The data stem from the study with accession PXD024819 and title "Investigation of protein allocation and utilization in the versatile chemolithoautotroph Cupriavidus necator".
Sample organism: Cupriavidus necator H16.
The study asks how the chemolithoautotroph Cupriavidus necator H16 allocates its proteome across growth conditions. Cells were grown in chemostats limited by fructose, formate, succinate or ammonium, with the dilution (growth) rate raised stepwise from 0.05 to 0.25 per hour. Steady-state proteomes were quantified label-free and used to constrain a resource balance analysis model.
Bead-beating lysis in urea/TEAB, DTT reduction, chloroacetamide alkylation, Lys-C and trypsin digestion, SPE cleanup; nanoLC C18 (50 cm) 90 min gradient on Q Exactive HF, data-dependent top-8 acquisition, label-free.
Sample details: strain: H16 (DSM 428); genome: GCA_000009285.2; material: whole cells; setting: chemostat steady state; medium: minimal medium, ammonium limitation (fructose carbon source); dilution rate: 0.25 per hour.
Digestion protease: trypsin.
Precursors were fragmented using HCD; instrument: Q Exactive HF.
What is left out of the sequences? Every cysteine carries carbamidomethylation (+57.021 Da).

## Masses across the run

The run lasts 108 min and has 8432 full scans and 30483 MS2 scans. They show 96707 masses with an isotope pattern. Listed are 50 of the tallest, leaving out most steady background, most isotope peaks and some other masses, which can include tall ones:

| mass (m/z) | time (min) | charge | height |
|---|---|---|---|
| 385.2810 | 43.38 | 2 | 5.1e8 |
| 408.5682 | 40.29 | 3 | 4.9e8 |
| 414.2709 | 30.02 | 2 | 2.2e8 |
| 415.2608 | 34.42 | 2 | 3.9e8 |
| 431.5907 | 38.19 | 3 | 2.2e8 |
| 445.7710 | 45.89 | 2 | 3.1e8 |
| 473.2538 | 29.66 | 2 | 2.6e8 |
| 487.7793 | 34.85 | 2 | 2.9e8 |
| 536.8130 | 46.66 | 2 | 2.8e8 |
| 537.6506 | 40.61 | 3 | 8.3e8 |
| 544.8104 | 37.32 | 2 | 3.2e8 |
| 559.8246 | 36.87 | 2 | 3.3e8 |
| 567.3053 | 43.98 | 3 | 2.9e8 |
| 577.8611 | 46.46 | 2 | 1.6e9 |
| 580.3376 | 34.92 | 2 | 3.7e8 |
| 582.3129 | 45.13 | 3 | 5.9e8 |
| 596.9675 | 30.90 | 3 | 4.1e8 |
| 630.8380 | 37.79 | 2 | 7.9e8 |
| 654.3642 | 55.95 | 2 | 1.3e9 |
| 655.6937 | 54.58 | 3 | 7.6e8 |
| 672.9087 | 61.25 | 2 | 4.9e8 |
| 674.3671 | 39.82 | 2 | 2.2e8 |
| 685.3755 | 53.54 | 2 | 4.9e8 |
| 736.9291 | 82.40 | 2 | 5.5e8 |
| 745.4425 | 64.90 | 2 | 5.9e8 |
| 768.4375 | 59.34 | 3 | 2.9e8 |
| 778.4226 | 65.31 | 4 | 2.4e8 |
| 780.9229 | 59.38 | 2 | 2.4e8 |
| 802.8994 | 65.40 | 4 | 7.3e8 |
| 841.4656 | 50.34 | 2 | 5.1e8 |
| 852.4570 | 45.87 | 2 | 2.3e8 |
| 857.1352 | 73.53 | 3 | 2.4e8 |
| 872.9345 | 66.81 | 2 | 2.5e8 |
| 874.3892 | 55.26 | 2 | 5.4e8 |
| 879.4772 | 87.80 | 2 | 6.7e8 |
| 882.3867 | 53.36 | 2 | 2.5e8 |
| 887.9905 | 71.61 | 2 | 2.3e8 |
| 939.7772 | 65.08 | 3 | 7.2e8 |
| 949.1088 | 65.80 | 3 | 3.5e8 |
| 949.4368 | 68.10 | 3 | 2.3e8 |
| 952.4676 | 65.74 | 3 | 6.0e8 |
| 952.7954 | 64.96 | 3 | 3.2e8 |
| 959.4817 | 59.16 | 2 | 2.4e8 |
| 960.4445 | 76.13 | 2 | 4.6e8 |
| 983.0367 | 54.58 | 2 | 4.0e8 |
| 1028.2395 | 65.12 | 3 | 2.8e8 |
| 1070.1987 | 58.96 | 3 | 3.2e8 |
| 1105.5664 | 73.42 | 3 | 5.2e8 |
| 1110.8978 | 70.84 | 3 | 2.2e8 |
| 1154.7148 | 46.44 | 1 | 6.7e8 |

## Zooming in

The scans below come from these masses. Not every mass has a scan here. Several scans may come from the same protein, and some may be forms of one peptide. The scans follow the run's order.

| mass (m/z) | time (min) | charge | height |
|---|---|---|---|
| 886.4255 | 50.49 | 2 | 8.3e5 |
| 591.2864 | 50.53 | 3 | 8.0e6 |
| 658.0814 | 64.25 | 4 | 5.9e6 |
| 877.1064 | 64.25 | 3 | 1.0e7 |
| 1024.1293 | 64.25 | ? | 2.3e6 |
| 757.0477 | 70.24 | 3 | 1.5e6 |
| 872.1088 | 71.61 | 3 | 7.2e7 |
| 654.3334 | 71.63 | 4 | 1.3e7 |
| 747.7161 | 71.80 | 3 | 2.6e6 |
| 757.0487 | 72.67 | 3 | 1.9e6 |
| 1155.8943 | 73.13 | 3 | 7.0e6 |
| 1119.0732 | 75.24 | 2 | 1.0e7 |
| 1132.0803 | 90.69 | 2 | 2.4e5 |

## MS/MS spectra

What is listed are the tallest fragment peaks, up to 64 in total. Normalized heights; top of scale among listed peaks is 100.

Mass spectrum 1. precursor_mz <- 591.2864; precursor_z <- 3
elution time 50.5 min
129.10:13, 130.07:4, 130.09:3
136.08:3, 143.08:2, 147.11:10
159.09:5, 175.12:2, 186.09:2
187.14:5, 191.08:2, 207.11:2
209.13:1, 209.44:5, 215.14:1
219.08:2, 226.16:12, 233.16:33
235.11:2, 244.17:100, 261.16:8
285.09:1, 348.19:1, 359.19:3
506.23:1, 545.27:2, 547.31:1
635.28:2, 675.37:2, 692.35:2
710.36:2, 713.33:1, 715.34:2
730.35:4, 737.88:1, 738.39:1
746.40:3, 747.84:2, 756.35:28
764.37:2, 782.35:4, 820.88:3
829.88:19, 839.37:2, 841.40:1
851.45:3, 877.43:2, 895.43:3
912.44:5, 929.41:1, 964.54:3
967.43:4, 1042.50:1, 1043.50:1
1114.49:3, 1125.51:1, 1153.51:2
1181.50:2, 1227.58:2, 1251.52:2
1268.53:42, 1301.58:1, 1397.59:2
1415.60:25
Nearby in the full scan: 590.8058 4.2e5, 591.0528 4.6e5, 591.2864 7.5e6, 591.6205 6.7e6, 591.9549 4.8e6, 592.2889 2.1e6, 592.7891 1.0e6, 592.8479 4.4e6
Leading candidate: IFSFRDEFGQWDPK, confident, 99%
Source protein: Sulfate adenylyltransferase subunit 2 (cysD, Q0K7E9)
Fragment matches:
mz,ion
244.17,y_2+
233.16,a_2+
756.35,y_12++
829.88,y_13++
129.10,y_1-H2O+
226.16,y_2-H2O+
147.11,y_1+
261.16,b_2+
159.09,immonium W
730.35,y_6+
895.43,b_7+
359.19,y_3+
820.88,y_13-H2O++
130.09,y_1-NH3+
545.27,y_4+
207.11,internal FS-CO
186.09,internal GQ
1227.58,b_10+
747.84,y_12-NH3++
235.11,internal FS
877.43,y_7+
506.23,internal SFRD
348.19,b_3+
1043.50,b_8+ iso1
1042.50,b_8+

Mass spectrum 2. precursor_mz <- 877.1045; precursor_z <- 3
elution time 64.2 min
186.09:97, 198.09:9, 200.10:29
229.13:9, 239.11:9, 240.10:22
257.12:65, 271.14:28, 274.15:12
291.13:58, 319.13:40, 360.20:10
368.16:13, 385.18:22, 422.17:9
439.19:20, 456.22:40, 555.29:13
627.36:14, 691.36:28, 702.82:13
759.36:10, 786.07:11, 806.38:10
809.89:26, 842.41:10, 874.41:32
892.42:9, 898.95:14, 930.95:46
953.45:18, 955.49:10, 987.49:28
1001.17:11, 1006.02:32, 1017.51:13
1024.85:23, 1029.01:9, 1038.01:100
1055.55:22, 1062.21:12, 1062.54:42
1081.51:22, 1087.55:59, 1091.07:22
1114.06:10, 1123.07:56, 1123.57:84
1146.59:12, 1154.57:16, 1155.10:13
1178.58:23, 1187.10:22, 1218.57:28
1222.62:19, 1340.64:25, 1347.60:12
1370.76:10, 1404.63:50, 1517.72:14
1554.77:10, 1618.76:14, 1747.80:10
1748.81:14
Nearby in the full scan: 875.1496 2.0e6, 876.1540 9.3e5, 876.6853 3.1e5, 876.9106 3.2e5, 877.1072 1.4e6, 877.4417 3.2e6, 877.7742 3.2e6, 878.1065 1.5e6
Leading candidate: NAAQAVTLLETIGEHQFDALM[Oxidation]GGAR, confident, 99%
Source protein: Sulfate adenylyltransferase subunit 2 (cysD, Q0K7E9)
Fragment matches:
mz,ion
1038.01,y_19++
186.09,b_2+
1123.57,y_21++ iso1
257.12,b_3+
1087.55,y_20++
1123.07,y_21++
1404.63,y_13+
930.95,y_17++
456.22,b_5+
1006.02,y_19-CH4SO++
874.41,y_16++
200.10,internal AQ
987.49,y_18++
271.14,internal AAQ
691.36,y_7+
1218.57,y_11+
809.89,y_15++
1340.64,y_13-CH4SO+
1178.58,y_22-NH3++
1187.10,y_22++
1091.07,y_21-CH4SO++
240.10,b_3-NH3+
1055.55,y_20-CH4SO++
385.18,b_4+
1081.51,y_10+
439.19,b_5-NH3+
1222.62,y_23++
953.45,y_9+
1154.57,y_11-CH4SO+
627.36,y_7-CH4SO+
898.95,y_17-CH4SO++
1517.72,y_14+
1618.76,y_15+
1748.81,y_16+ iso1
555.29,b_6+
1155.10,y_22-CH4SO++
1017.51,y_10-CH4SO+
702.82,y_13++
368.16,b_4-NH3+
1347.60,y_12+
806.38,y_8+
360.20,y_4+
842.41,y_16-CH4SO++
1747.80,y_16+
955.49,y_18-CH4SO++
759.36,y_14++
1114.06,y_21-H2O++
1554.77,y_15-CH4SO+
1029.01,y_19-H2O++
229.13,a_3+
239.11,b_3-H2O+

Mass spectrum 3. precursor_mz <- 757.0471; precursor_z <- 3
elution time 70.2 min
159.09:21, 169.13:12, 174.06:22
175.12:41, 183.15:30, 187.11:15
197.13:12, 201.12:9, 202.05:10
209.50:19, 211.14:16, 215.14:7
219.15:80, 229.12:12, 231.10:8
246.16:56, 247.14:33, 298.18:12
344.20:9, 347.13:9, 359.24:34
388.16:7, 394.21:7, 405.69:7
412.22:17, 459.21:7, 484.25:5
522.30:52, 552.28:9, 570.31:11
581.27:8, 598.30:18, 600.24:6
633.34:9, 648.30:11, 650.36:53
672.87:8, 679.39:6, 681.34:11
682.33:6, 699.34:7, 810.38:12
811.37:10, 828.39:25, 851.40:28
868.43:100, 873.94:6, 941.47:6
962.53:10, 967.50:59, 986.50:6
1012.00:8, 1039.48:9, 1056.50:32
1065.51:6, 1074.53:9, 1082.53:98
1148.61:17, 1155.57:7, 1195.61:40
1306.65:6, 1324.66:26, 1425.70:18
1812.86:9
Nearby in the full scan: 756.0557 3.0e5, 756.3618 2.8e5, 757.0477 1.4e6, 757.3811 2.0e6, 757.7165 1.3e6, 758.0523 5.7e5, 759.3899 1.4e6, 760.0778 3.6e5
Leading candidate: VFPISNWTELDVW[Dioxidation]QYIAR, fairly confident, 90%
Source protein: Sulfate adenylyltransferase subunit 2 (cysD, Q0K7E9)
Fragment matches:
mz,ion
868.43,y_6+
1082.53,y_8+
219.15,a_2+
967.50,y_7+
246.16,y_2+
650.36,y_5+
522.30,y_4+
175.12,y_1+
1195.61,y_9+
359.24,y_3+
247.14,b_2+
183.15,internal PI-CO
851.40,y_6-NH3+
1324.66,y_10+
159.09,immonium W
1425.70,y_11+
598.30,internal PISNW
412.22,internal PISN
211.14,internal PI
229.12,internal LD
298.18,internal PIS
201.12,internal IS
633.34,y_5-NH3+
344.20,b_3+
347.13,internal W[Dioxidation]Q
1812.86,y_14+
1074.53,b_9+
231.10,internal TE
1012.00,y_16++
699.34,internal PISNWT
459.21,internal TELD
388.16,internal SNW
1306.65,y_10-H2O+
484.25,y_7++

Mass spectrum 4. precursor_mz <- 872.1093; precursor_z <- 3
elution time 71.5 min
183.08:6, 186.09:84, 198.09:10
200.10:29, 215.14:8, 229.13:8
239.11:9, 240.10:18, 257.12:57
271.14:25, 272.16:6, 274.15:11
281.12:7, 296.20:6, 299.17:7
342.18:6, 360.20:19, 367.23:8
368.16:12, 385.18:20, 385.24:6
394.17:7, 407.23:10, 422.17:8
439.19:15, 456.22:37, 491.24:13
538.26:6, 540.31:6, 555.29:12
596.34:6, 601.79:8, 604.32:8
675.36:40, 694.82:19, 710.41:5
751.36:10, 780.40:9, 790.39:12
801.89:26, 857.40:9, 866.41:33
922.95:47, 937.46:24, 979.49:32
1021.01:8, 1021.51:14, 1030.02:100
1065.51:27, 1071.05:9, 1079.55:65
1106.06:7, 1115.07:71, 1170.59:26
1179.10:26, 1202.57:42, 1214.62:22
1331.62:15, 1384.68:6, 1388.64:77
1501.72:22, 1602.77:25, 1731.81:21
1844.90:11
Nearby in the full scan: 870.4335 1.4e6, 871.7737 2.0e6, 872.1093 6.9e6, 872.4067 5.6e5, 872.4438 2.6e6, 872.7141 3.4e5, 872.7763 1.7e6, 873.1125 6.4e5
Leading candidate: NAAQAVTLLETIGEHQFDALMGGAR isolated at M+1, confident, 99%
Source protein: Sulfate adenylyltransferase subunit 2 (cysD, Q0K7E9)
Fragment matches:
mz,ion
1030.02,y_19++
186.09,b_2+
1388.64,y_13+
1115.07,y_21++
1079.55,y_20++
257.12,b_3+
922.95,y_17++
1202.57,y_11+
675.36,y_7+
456.22,b_5+
866.41,y_16++
979.49,y_18++
200.10,internal AQ
1065.51,y_10+
1179.10,y_22++
1170.59,y_22-NH3++
801.89,y_15++
271.14,internal AAQ
1602.77,y_15+
937.46,y_9+
1214.62,y_23++
1501.72,y_14+
1731.81,y_16+
385.18,b_4+
360.20,y_4+
694.82,y_13++
240.10,b_3-NH3+
439.19,b_5-NH3+
1331.62,y_12+
1021.51,y_19-NH3++
491.24,y_5+
790.39,y_8+
555.29,b_6+
368.16,b_4-NH3+
1844.90,y_17+
751.36,y_14++
857.40,y_16-H2O++
1071.05,y_20-NH3++
239.11,b_3-H2O+
215.14,internal TL
229.13,a_3+
604.32,y_6+
1021.01,y_19-H2O++
601.79,y_11++
1106.06,y_21-H2O++
299.17,internal QAV
538.26,b_6-NH3+
342.18,internal AAQA
272.16,internal AVT
385.24,internal AVTL

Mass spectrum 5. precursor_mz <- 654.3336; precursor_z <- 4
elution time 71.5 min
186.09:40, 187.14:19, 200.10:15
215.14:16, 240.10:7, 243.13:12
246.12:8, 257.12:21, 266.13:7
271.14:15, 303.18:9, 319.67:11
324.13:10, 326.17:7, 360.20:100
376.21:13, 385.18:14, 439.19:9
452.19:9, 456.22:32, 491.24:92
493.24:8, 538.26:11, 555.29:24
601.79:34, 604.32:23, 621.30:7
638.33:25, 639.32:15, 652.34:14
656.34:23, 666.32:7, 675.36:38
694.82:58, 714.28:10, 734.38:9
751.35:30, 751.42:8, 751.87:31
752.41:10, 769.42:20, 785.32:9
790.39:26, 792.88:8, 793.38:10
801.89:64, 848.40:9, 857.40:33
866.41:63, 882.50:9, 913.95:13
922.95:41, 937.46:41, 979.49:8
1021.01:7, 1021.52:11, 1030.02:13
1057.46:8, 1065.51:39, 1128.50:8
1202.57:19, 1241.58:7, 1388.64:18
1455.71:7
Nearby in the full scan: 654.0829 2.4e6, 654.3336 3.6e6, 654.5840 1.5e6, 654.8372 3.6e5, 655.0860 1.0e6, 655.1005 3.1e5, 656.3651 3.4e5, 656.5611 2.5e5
Leading candidate: NAAQAVTLLETIGEHQFDALMGGAR isolated at M+1, confident, 99%
Source protein: Sulfate adenylyltransferase subunit 2 (cysD, Q0K7E9)
Fragment matches:
mz,ion
360.20,y_4+
491.24,y_5+
801.89,y_15++
866.41,y_16++
694.82,y_13++
922.95,y_17++
937.46,y_9+
186.09,b_2+
1065.51,y_10+
675.36,y_7+
601.79,y_11++
857.40,y_16-H2O++
456.22,b_5+
790.39,y_8+
638.33,b_7-H2O+
555.29,b_6+
604.32,y_6+
656.34,b_7+
257.12,b_3+
769.42,b_8+
187.14,internal TL-CO
1202.57,y_11+
1388.64,y_13+
215.14,internal TL
200.10,internal AQ
271.14,internal AAQ
639.32,b_7-NH3+
385.18,b_4+
913.95,y_17-H2O++
1030.02,y_19++
243.13,internal LE
538.26,b_6-NH3+
1021.52,y_19-H2O++ iso1
324.13,internal GEH
793.38,y_15-H2O++ iso1
303.18,y_3+
452.19,internal GEHQ
439.19,b_5-NH3+
882.50,b_9+
246.12,y_5++
792.88,y_15-H2O++
979.49,y_18++
266.13,internal HQ
666.32,y_12++
1021.01,y_19-H2O++
240.10,b_3-NH3+

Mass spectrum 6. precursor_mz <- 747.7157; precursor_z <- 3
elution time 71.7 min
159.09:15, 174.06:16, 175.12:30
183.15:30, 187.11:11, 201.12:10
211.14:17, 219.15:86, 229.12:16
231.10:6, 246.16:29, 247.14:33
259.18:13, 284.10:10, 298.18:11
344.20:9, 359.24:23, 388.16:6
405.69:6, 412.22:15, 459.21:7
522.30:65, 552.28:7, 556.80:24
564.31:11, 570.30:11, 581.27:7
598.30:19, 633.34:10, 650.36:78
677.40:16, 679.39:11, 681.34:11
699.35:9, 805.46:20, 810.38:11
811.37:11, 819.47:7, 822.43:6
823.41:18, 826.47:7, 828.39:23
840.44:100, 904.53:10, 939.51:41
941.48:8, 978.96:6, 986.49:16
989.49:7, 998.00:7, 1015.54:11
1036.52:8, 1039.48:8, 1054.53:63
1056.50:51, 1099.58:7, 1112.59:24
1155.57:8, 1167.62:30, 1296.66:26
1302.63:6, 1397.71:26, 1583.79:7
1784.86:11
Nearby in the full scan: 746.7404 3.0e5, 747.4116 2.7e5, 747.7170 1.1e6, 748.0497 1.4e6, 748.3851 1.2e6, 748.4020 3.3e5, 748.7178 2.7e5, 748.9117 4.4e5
Relative to scan 3, the neutral mass is about 27.99 Da lighter. Recurring here: scan 3's b_2+, b_3+, y_1+, y_2+, y_3+, y_4+ and y_5+. Shifted by that mass: scan 3's y_6+ to 840.44, y_7+ to 939.51, y_8+ to 1054.53, y_9+ to 1167.62, y_10+ to 1296.66.
Leading candidate: VFPISNWTELDVW[Trp->Kynurenin]QYIAR, fairly confident, 90%
Source protein: Sulfate adenylyltransferase subunit 2 (cysD, Q0K7E9)
Fragment matches:
mz,ion
840.44,y_6+
219.15,a_2+
650.36,y_5+
522.30,y_4+
1054.53,y_8+
939.51,y_7+
247.14,b_2+
183.15,internal PI-CO
1167.62,y_9+
175.12,y_1+
246.16,y_2+
1397.71,y_11+
1296.66,y_10+
359.24,y_3+
598.30,internal PISNW
823.41,y_6-NH3+
211.14,internal PI
229.12,internal LD
412.22,internal PISN
159.09,immonium W
298.18,internal PIS
1784.86,y_14+
633.34,y_5-NH3+
201.12,internal IS
699.35,internal PISNWT
344.20,b_3+
1036.52,y_8-H2O+
581.27,internal VW[Trp->Kynurenin]QY
1583.79,y_12+
459.21,internal TELD
998.00,y_16++
989.49,y_16-NH3++
231.10,internal TE
388.16,internal SNW
1302.63,b_11+

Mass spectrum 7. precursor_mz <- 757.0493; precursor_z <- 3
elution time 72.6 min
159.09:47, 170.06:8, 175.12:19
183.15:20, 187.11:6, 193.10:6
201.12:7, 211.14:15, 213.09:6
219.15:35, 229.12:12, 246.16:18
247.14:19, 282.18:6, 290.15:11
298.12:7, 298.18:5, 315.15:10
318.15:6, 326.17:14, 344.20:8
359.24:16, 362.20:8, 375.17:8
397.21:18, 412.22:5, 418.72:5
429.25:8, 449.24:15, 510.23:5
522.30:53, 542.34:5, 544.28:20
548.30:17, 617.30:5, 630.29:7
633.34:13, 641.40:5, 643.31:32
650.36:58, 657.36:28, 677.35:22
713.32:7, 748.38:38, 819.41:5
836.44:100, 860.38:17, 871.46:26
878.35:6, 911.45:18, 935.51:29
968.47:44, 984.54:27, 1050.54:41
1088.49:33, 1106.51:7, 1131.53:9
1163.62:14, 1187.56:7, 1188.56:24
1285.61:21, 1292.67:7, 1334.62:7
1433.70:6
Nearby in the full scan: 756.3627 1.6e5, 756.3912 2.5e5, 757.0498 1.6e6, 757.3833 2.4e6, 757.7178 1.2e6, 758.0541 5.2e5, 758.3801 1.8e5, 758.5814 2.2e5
Same precursor as scan 3, but 2 min later. A modification may sit on another residue here, which would move the fragments between the two sites. Recurring here: that scan's b_2+, b_3+, y_1+, y_2+, y_3+, y_4+ and y_5+.
Leading candidate: VFPISNW[Dioxidation]TELDVWQYIAR, leaning, 80%
Source protein: Sulfate adenylyltransferase subunit 2 (cysD, Q0K7E9), if the peptide is right
Fragment matches:
mz,ion
836.44,y_6+
650.36,y_5+
522.30,y_4+
159.09,immonium W
1050.54,y_8+
219.15,a_2+
935.51,y_7+
183.15,internal PI-CO
175.12,y_1+
247.14,b_2+
246.16,y_2+
359.24,y_3+
211.14,internal PI
1163.62,y_9+
633.34,y_5-NH3+
229.12,internal LD
315.15,internal WQ
344.20,b_3+
630.29,internal PISNW[Dioxidation]
1292.67,y_10+
1334.62,b_11+
201.12,internal IS
1106.51,b_9+
1433.70,b_12+
819.41,y_6-NH3+
418.72,y_6++
298.18,internal PIS
412.22,internal PISN

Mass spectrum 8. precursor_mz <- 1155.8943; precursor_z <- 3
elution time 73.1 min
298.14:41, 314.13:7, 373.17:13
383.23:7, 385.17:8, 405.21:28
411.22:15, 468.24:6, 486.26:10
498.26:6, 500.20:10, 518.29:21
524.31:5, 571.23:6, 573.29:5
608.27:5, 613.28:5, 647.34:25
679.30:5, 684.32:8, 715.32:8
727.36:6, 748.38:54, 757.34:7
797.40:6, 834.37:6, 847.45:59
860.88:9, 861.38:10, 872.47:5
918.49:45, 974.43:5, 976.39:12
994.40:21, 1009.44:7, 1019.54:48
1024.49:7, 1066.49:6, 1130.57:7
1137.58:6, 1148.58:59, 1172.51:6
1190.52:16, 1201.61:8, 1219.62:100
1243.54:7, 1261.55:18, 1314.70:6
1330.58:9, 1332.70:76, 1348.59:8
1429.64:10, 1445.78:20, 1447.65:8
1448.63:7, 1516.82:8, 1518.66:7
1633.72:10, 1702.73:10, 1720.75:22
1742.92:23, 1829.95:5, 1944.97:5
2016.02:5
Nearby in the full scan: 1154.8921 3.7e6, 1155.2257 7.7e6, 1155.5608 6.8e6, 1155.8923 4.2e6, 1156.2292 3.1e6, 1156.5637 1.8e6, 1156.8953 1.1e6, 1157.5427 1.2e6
Leading candidate: TVGDISCTCPVASVADSPEAIIAETAVTEITER isolated at M+3, confident, 99%
Source protein: Sulfate adenylyltransferase subunit 2 (cysD, Q0K7E9)
Fragment matches:
mz,ion
1219.62,y_11+
1332.70,y_12+
1148.58,y_10+
847.45,y_7+
748.38,y_6+
1019.54,y_9+
918.49,y_8+
298.14,internal PEA
405.21,y_3+
647.34,y_5+
1742.92,y_16+
1720.75,b_17+
518.29,y_4+
994.40,b_9+
1445.78,y_13+
1261.55,b_12+
1190.52,b_11+
411.22,internal PEAI
373.17,b_4+
976.39,b_9-H2O+
1633.72,b_16+
1429.64,b_14-H2O+
486.26,b_5+
1702.73,b_17-H2O+
1330.58,b_13-H2O+
1516.82,y_14+
1201.61,y_11-H2O+
1348.59,b_13+
385.17,internal SPEA
1447.65,b_14+
314.13,internal SPE
1243.54,b_12-H2O+
1130.57,y_10-H2O+
468.24,b_5-H2O+
1314.70,y_12-H2O+
1172.51,b_11-H2O+
834.37,b_8+
524.31,internal PEAII
1944.97,y_18+
1829.95,y_17+
2016.02,y_19+
573.29,b_6+

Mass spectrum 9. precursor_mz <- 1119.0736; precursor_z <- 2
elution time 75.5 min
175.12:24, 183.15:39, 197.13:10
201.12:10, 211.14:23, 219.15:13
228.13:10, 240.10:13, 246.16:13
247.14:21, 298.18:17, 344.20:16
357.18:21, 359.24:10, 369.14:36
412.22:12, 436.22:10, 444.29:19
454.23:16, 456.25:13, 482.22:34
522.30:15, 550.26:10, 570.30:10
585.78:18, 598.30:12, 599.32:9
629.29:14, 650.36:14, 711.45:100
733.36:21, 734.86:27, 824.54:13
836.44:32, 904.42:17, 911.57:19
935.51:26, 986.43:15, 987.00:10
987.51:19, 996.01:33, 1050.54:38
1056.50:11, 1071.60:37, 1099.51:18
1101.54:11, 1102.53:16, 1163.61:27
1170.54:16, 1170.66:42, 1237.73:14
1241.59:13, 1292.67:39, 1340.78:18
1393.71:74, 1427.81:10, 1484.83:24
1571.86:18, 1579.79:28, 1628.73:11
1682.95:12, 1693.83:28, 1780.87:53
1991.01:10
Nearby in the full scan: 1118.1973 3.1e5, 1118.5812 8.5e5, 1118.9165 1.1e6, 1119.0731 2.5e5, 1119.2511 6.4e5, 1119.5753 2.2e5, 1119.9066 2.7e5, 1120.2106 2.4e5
Compared with scan 6, the neutral mass is about 3.99 Da lighter. The peaks in common include that scan's b_2+, b_3+, y_1+, y_2+, y_3+, y_4+ and y_5+. Shifted by that mass: scan 6's y_6+ to 836.44, y_7+ to 935.51, y_8+ to 1050.54, y_9+ to 1163.61, y_10+ to 1292.67.
Leading candidate: VFPISNWTELDVWQYIAR, confident, 99%
Source protein: Sulfate adenylyltransferase subunit 2 (cysD, Q0K7E9)
Fragment matches:
mz,ion
1393.71,y_11+
1780.87,y_14+
183.15,internal PI-CO
1292.67,y_10+
1050.54,y_8+
996.01,y_16++
836.44,y_6+
1693.83,y_13+
1579.79,y_12+
1163.61,y_9+
935.51,y_7+
175.12,y_1+
211.14,internal PI
247.14,b_2+
987.51,y_16-H2O++ iso1
298.18,internal PIS
344.20,b_3+
522.30,y_4+
650.36,y_5+
219.15,a_2+
246.16,y_2+
412.22,internal PISN
598.30,internal PISNW
359.24,y_3+
201.12,internal IS
1991.01,y_16+
987.00,y_16-H2O++

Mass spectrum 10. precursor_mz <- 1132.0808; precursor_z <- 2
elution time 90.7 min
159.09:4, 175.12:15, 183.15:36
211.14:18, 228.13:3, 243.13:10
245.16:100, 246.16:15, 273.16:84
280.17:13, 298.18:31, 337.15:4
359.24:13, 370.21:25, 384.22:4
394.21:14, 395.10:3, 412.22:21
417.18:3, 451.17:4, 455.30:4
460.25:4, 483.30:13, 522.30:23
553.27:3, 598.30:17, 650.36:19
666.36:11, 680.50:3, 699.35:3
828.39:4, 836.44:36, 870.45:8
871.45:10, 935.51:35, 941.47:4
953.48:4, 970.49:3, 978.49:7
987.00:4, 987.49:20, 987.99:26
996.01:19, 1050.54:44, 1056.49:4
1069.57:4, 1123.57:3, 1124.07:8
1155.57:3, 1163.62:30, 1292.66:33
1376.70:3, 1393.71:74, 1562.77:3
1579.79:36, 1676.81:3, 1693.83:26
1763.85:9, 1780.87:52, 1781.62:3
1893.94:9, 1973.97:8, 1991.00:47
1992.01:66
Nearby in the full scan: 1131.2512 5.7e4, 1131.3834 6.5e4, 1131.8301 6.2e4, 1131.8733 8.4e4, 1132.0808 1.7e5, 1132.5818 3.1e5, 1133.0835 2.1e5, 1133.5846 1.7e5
Relative to scan 9, this peptide measures about 26.01 Da heavier. Recurring here: that scan's y_9+, y_10+, y_11+, y_12+, y_13+, y_14+, y_16+ and y_16++. Moved by the same mass: that scan's b_2+ to 273.16, b_3+ to 370.21.
Leading candidate: [Delta:H(2)C(2)]-VFPISNWTELDVWQYIAR, fairly confident, 85%
Source protein: Sulfate adenylyltransferase subunit 2 (cysD, Q0K7E9)
Fragment matches:
mz,ion
245.16,a_2+
273.16,b_2+
1393.71,y_11+
1992.01,y_16+ iso1
1780.87,y_14+
1991.00,y_16+
1050.54,y_8+
1579.79,y_12+
183.15,internal PI-CO
836.44,y_6+
935.51,y_7+
1292.66,y_10+
298.18,internal PIS
1163.62,y_9+
987.99,y_16-NH3++ iso1
1693.83,y_13+
370.21,b_3+
522.30,y_4+
412.22,internal PISN
987.49,y_16-NH3++
996.01,y_16++
650.36,y_5+
211.14,internal PI
598.30,internal PISNW
246.16,y_2+
175.12,y_1+
280.17,internal PIS-H2O
483.30,b_4+
359.24,y_3+
666.36,b_6-H2O+
243.13,internal EL
1893.94,y_15+
1763.85,y_14-NH3+
1973.97,y_16-NH3+
870.45,b_7+
159.09,immonium W
987.00,y_16-H2O++
455.30,a_4+
953.48,b_8-H2O+
417.18,internal WTE
699.35,internal PISNWT
1676.81,y_13-NH3+
1123.57,parent-NH3++
1562.77,y_12-NH3+

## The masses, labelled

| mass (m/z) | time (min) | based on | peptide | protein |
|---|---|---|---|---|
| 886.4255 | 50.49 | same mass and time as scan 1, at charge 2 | IFSFRDEFGQWDPK | cysD |
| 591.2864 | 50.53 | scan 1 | IFSFRDEFGQWDPK | cysD |
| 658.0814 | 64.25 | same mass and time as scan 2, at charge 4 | NAAQAVTLLETIGEHQFDALM[Oxidation]GGAR | cysD |
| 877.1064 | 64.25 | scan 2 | NAAQAVTLLETIGEHQFDALM[Oxidation]GGAR | cysD |
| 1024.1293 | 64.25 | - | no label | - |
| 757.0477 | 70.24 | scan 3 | VFPISNWTELDVW[Dioxidation]QYIAR | cysD |
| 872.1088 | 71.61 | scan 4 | NAAQAVTLLETIGEHQFDALMGGAR isolated at M+1 | cysD |
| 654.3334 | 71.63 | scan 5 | NAAQAVTLLETIGEHQFDALMGGAR isolated at M+1 | cysD |
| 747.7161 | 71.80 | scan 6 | VFPISNWTELDVW[Trp->Kynurenin]QYIAR | cysD |
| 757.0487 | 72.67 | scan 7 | VFPISNW[Dioxidation]TELDVWQYIAR (uncertain) | cysD, if the peptide is right |
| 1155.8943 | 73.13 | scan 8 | TVGDISCTCPVASVADSPEAIIAETAVTEITER isolated at M+3 | cysD |
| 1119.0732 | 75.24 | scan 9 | VFPISNWTELDVWQYIAR | cysD |
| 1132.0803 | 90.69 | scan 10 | [Delta:H(2)C(2)]-VFPISNWTELDVWQYIAR | cysD |

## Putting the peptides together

- Scans 1, 2, 3, 4, 5, 6, 8, 9 and 10: 4 peptides of Sulfate adenylyltransferase subunit 2 (cysD, Q0K7E9). These scans cover residues 131-155, 167-180, 202-219 and 266-298 of its 321 residues. Scan 7 may belong here too.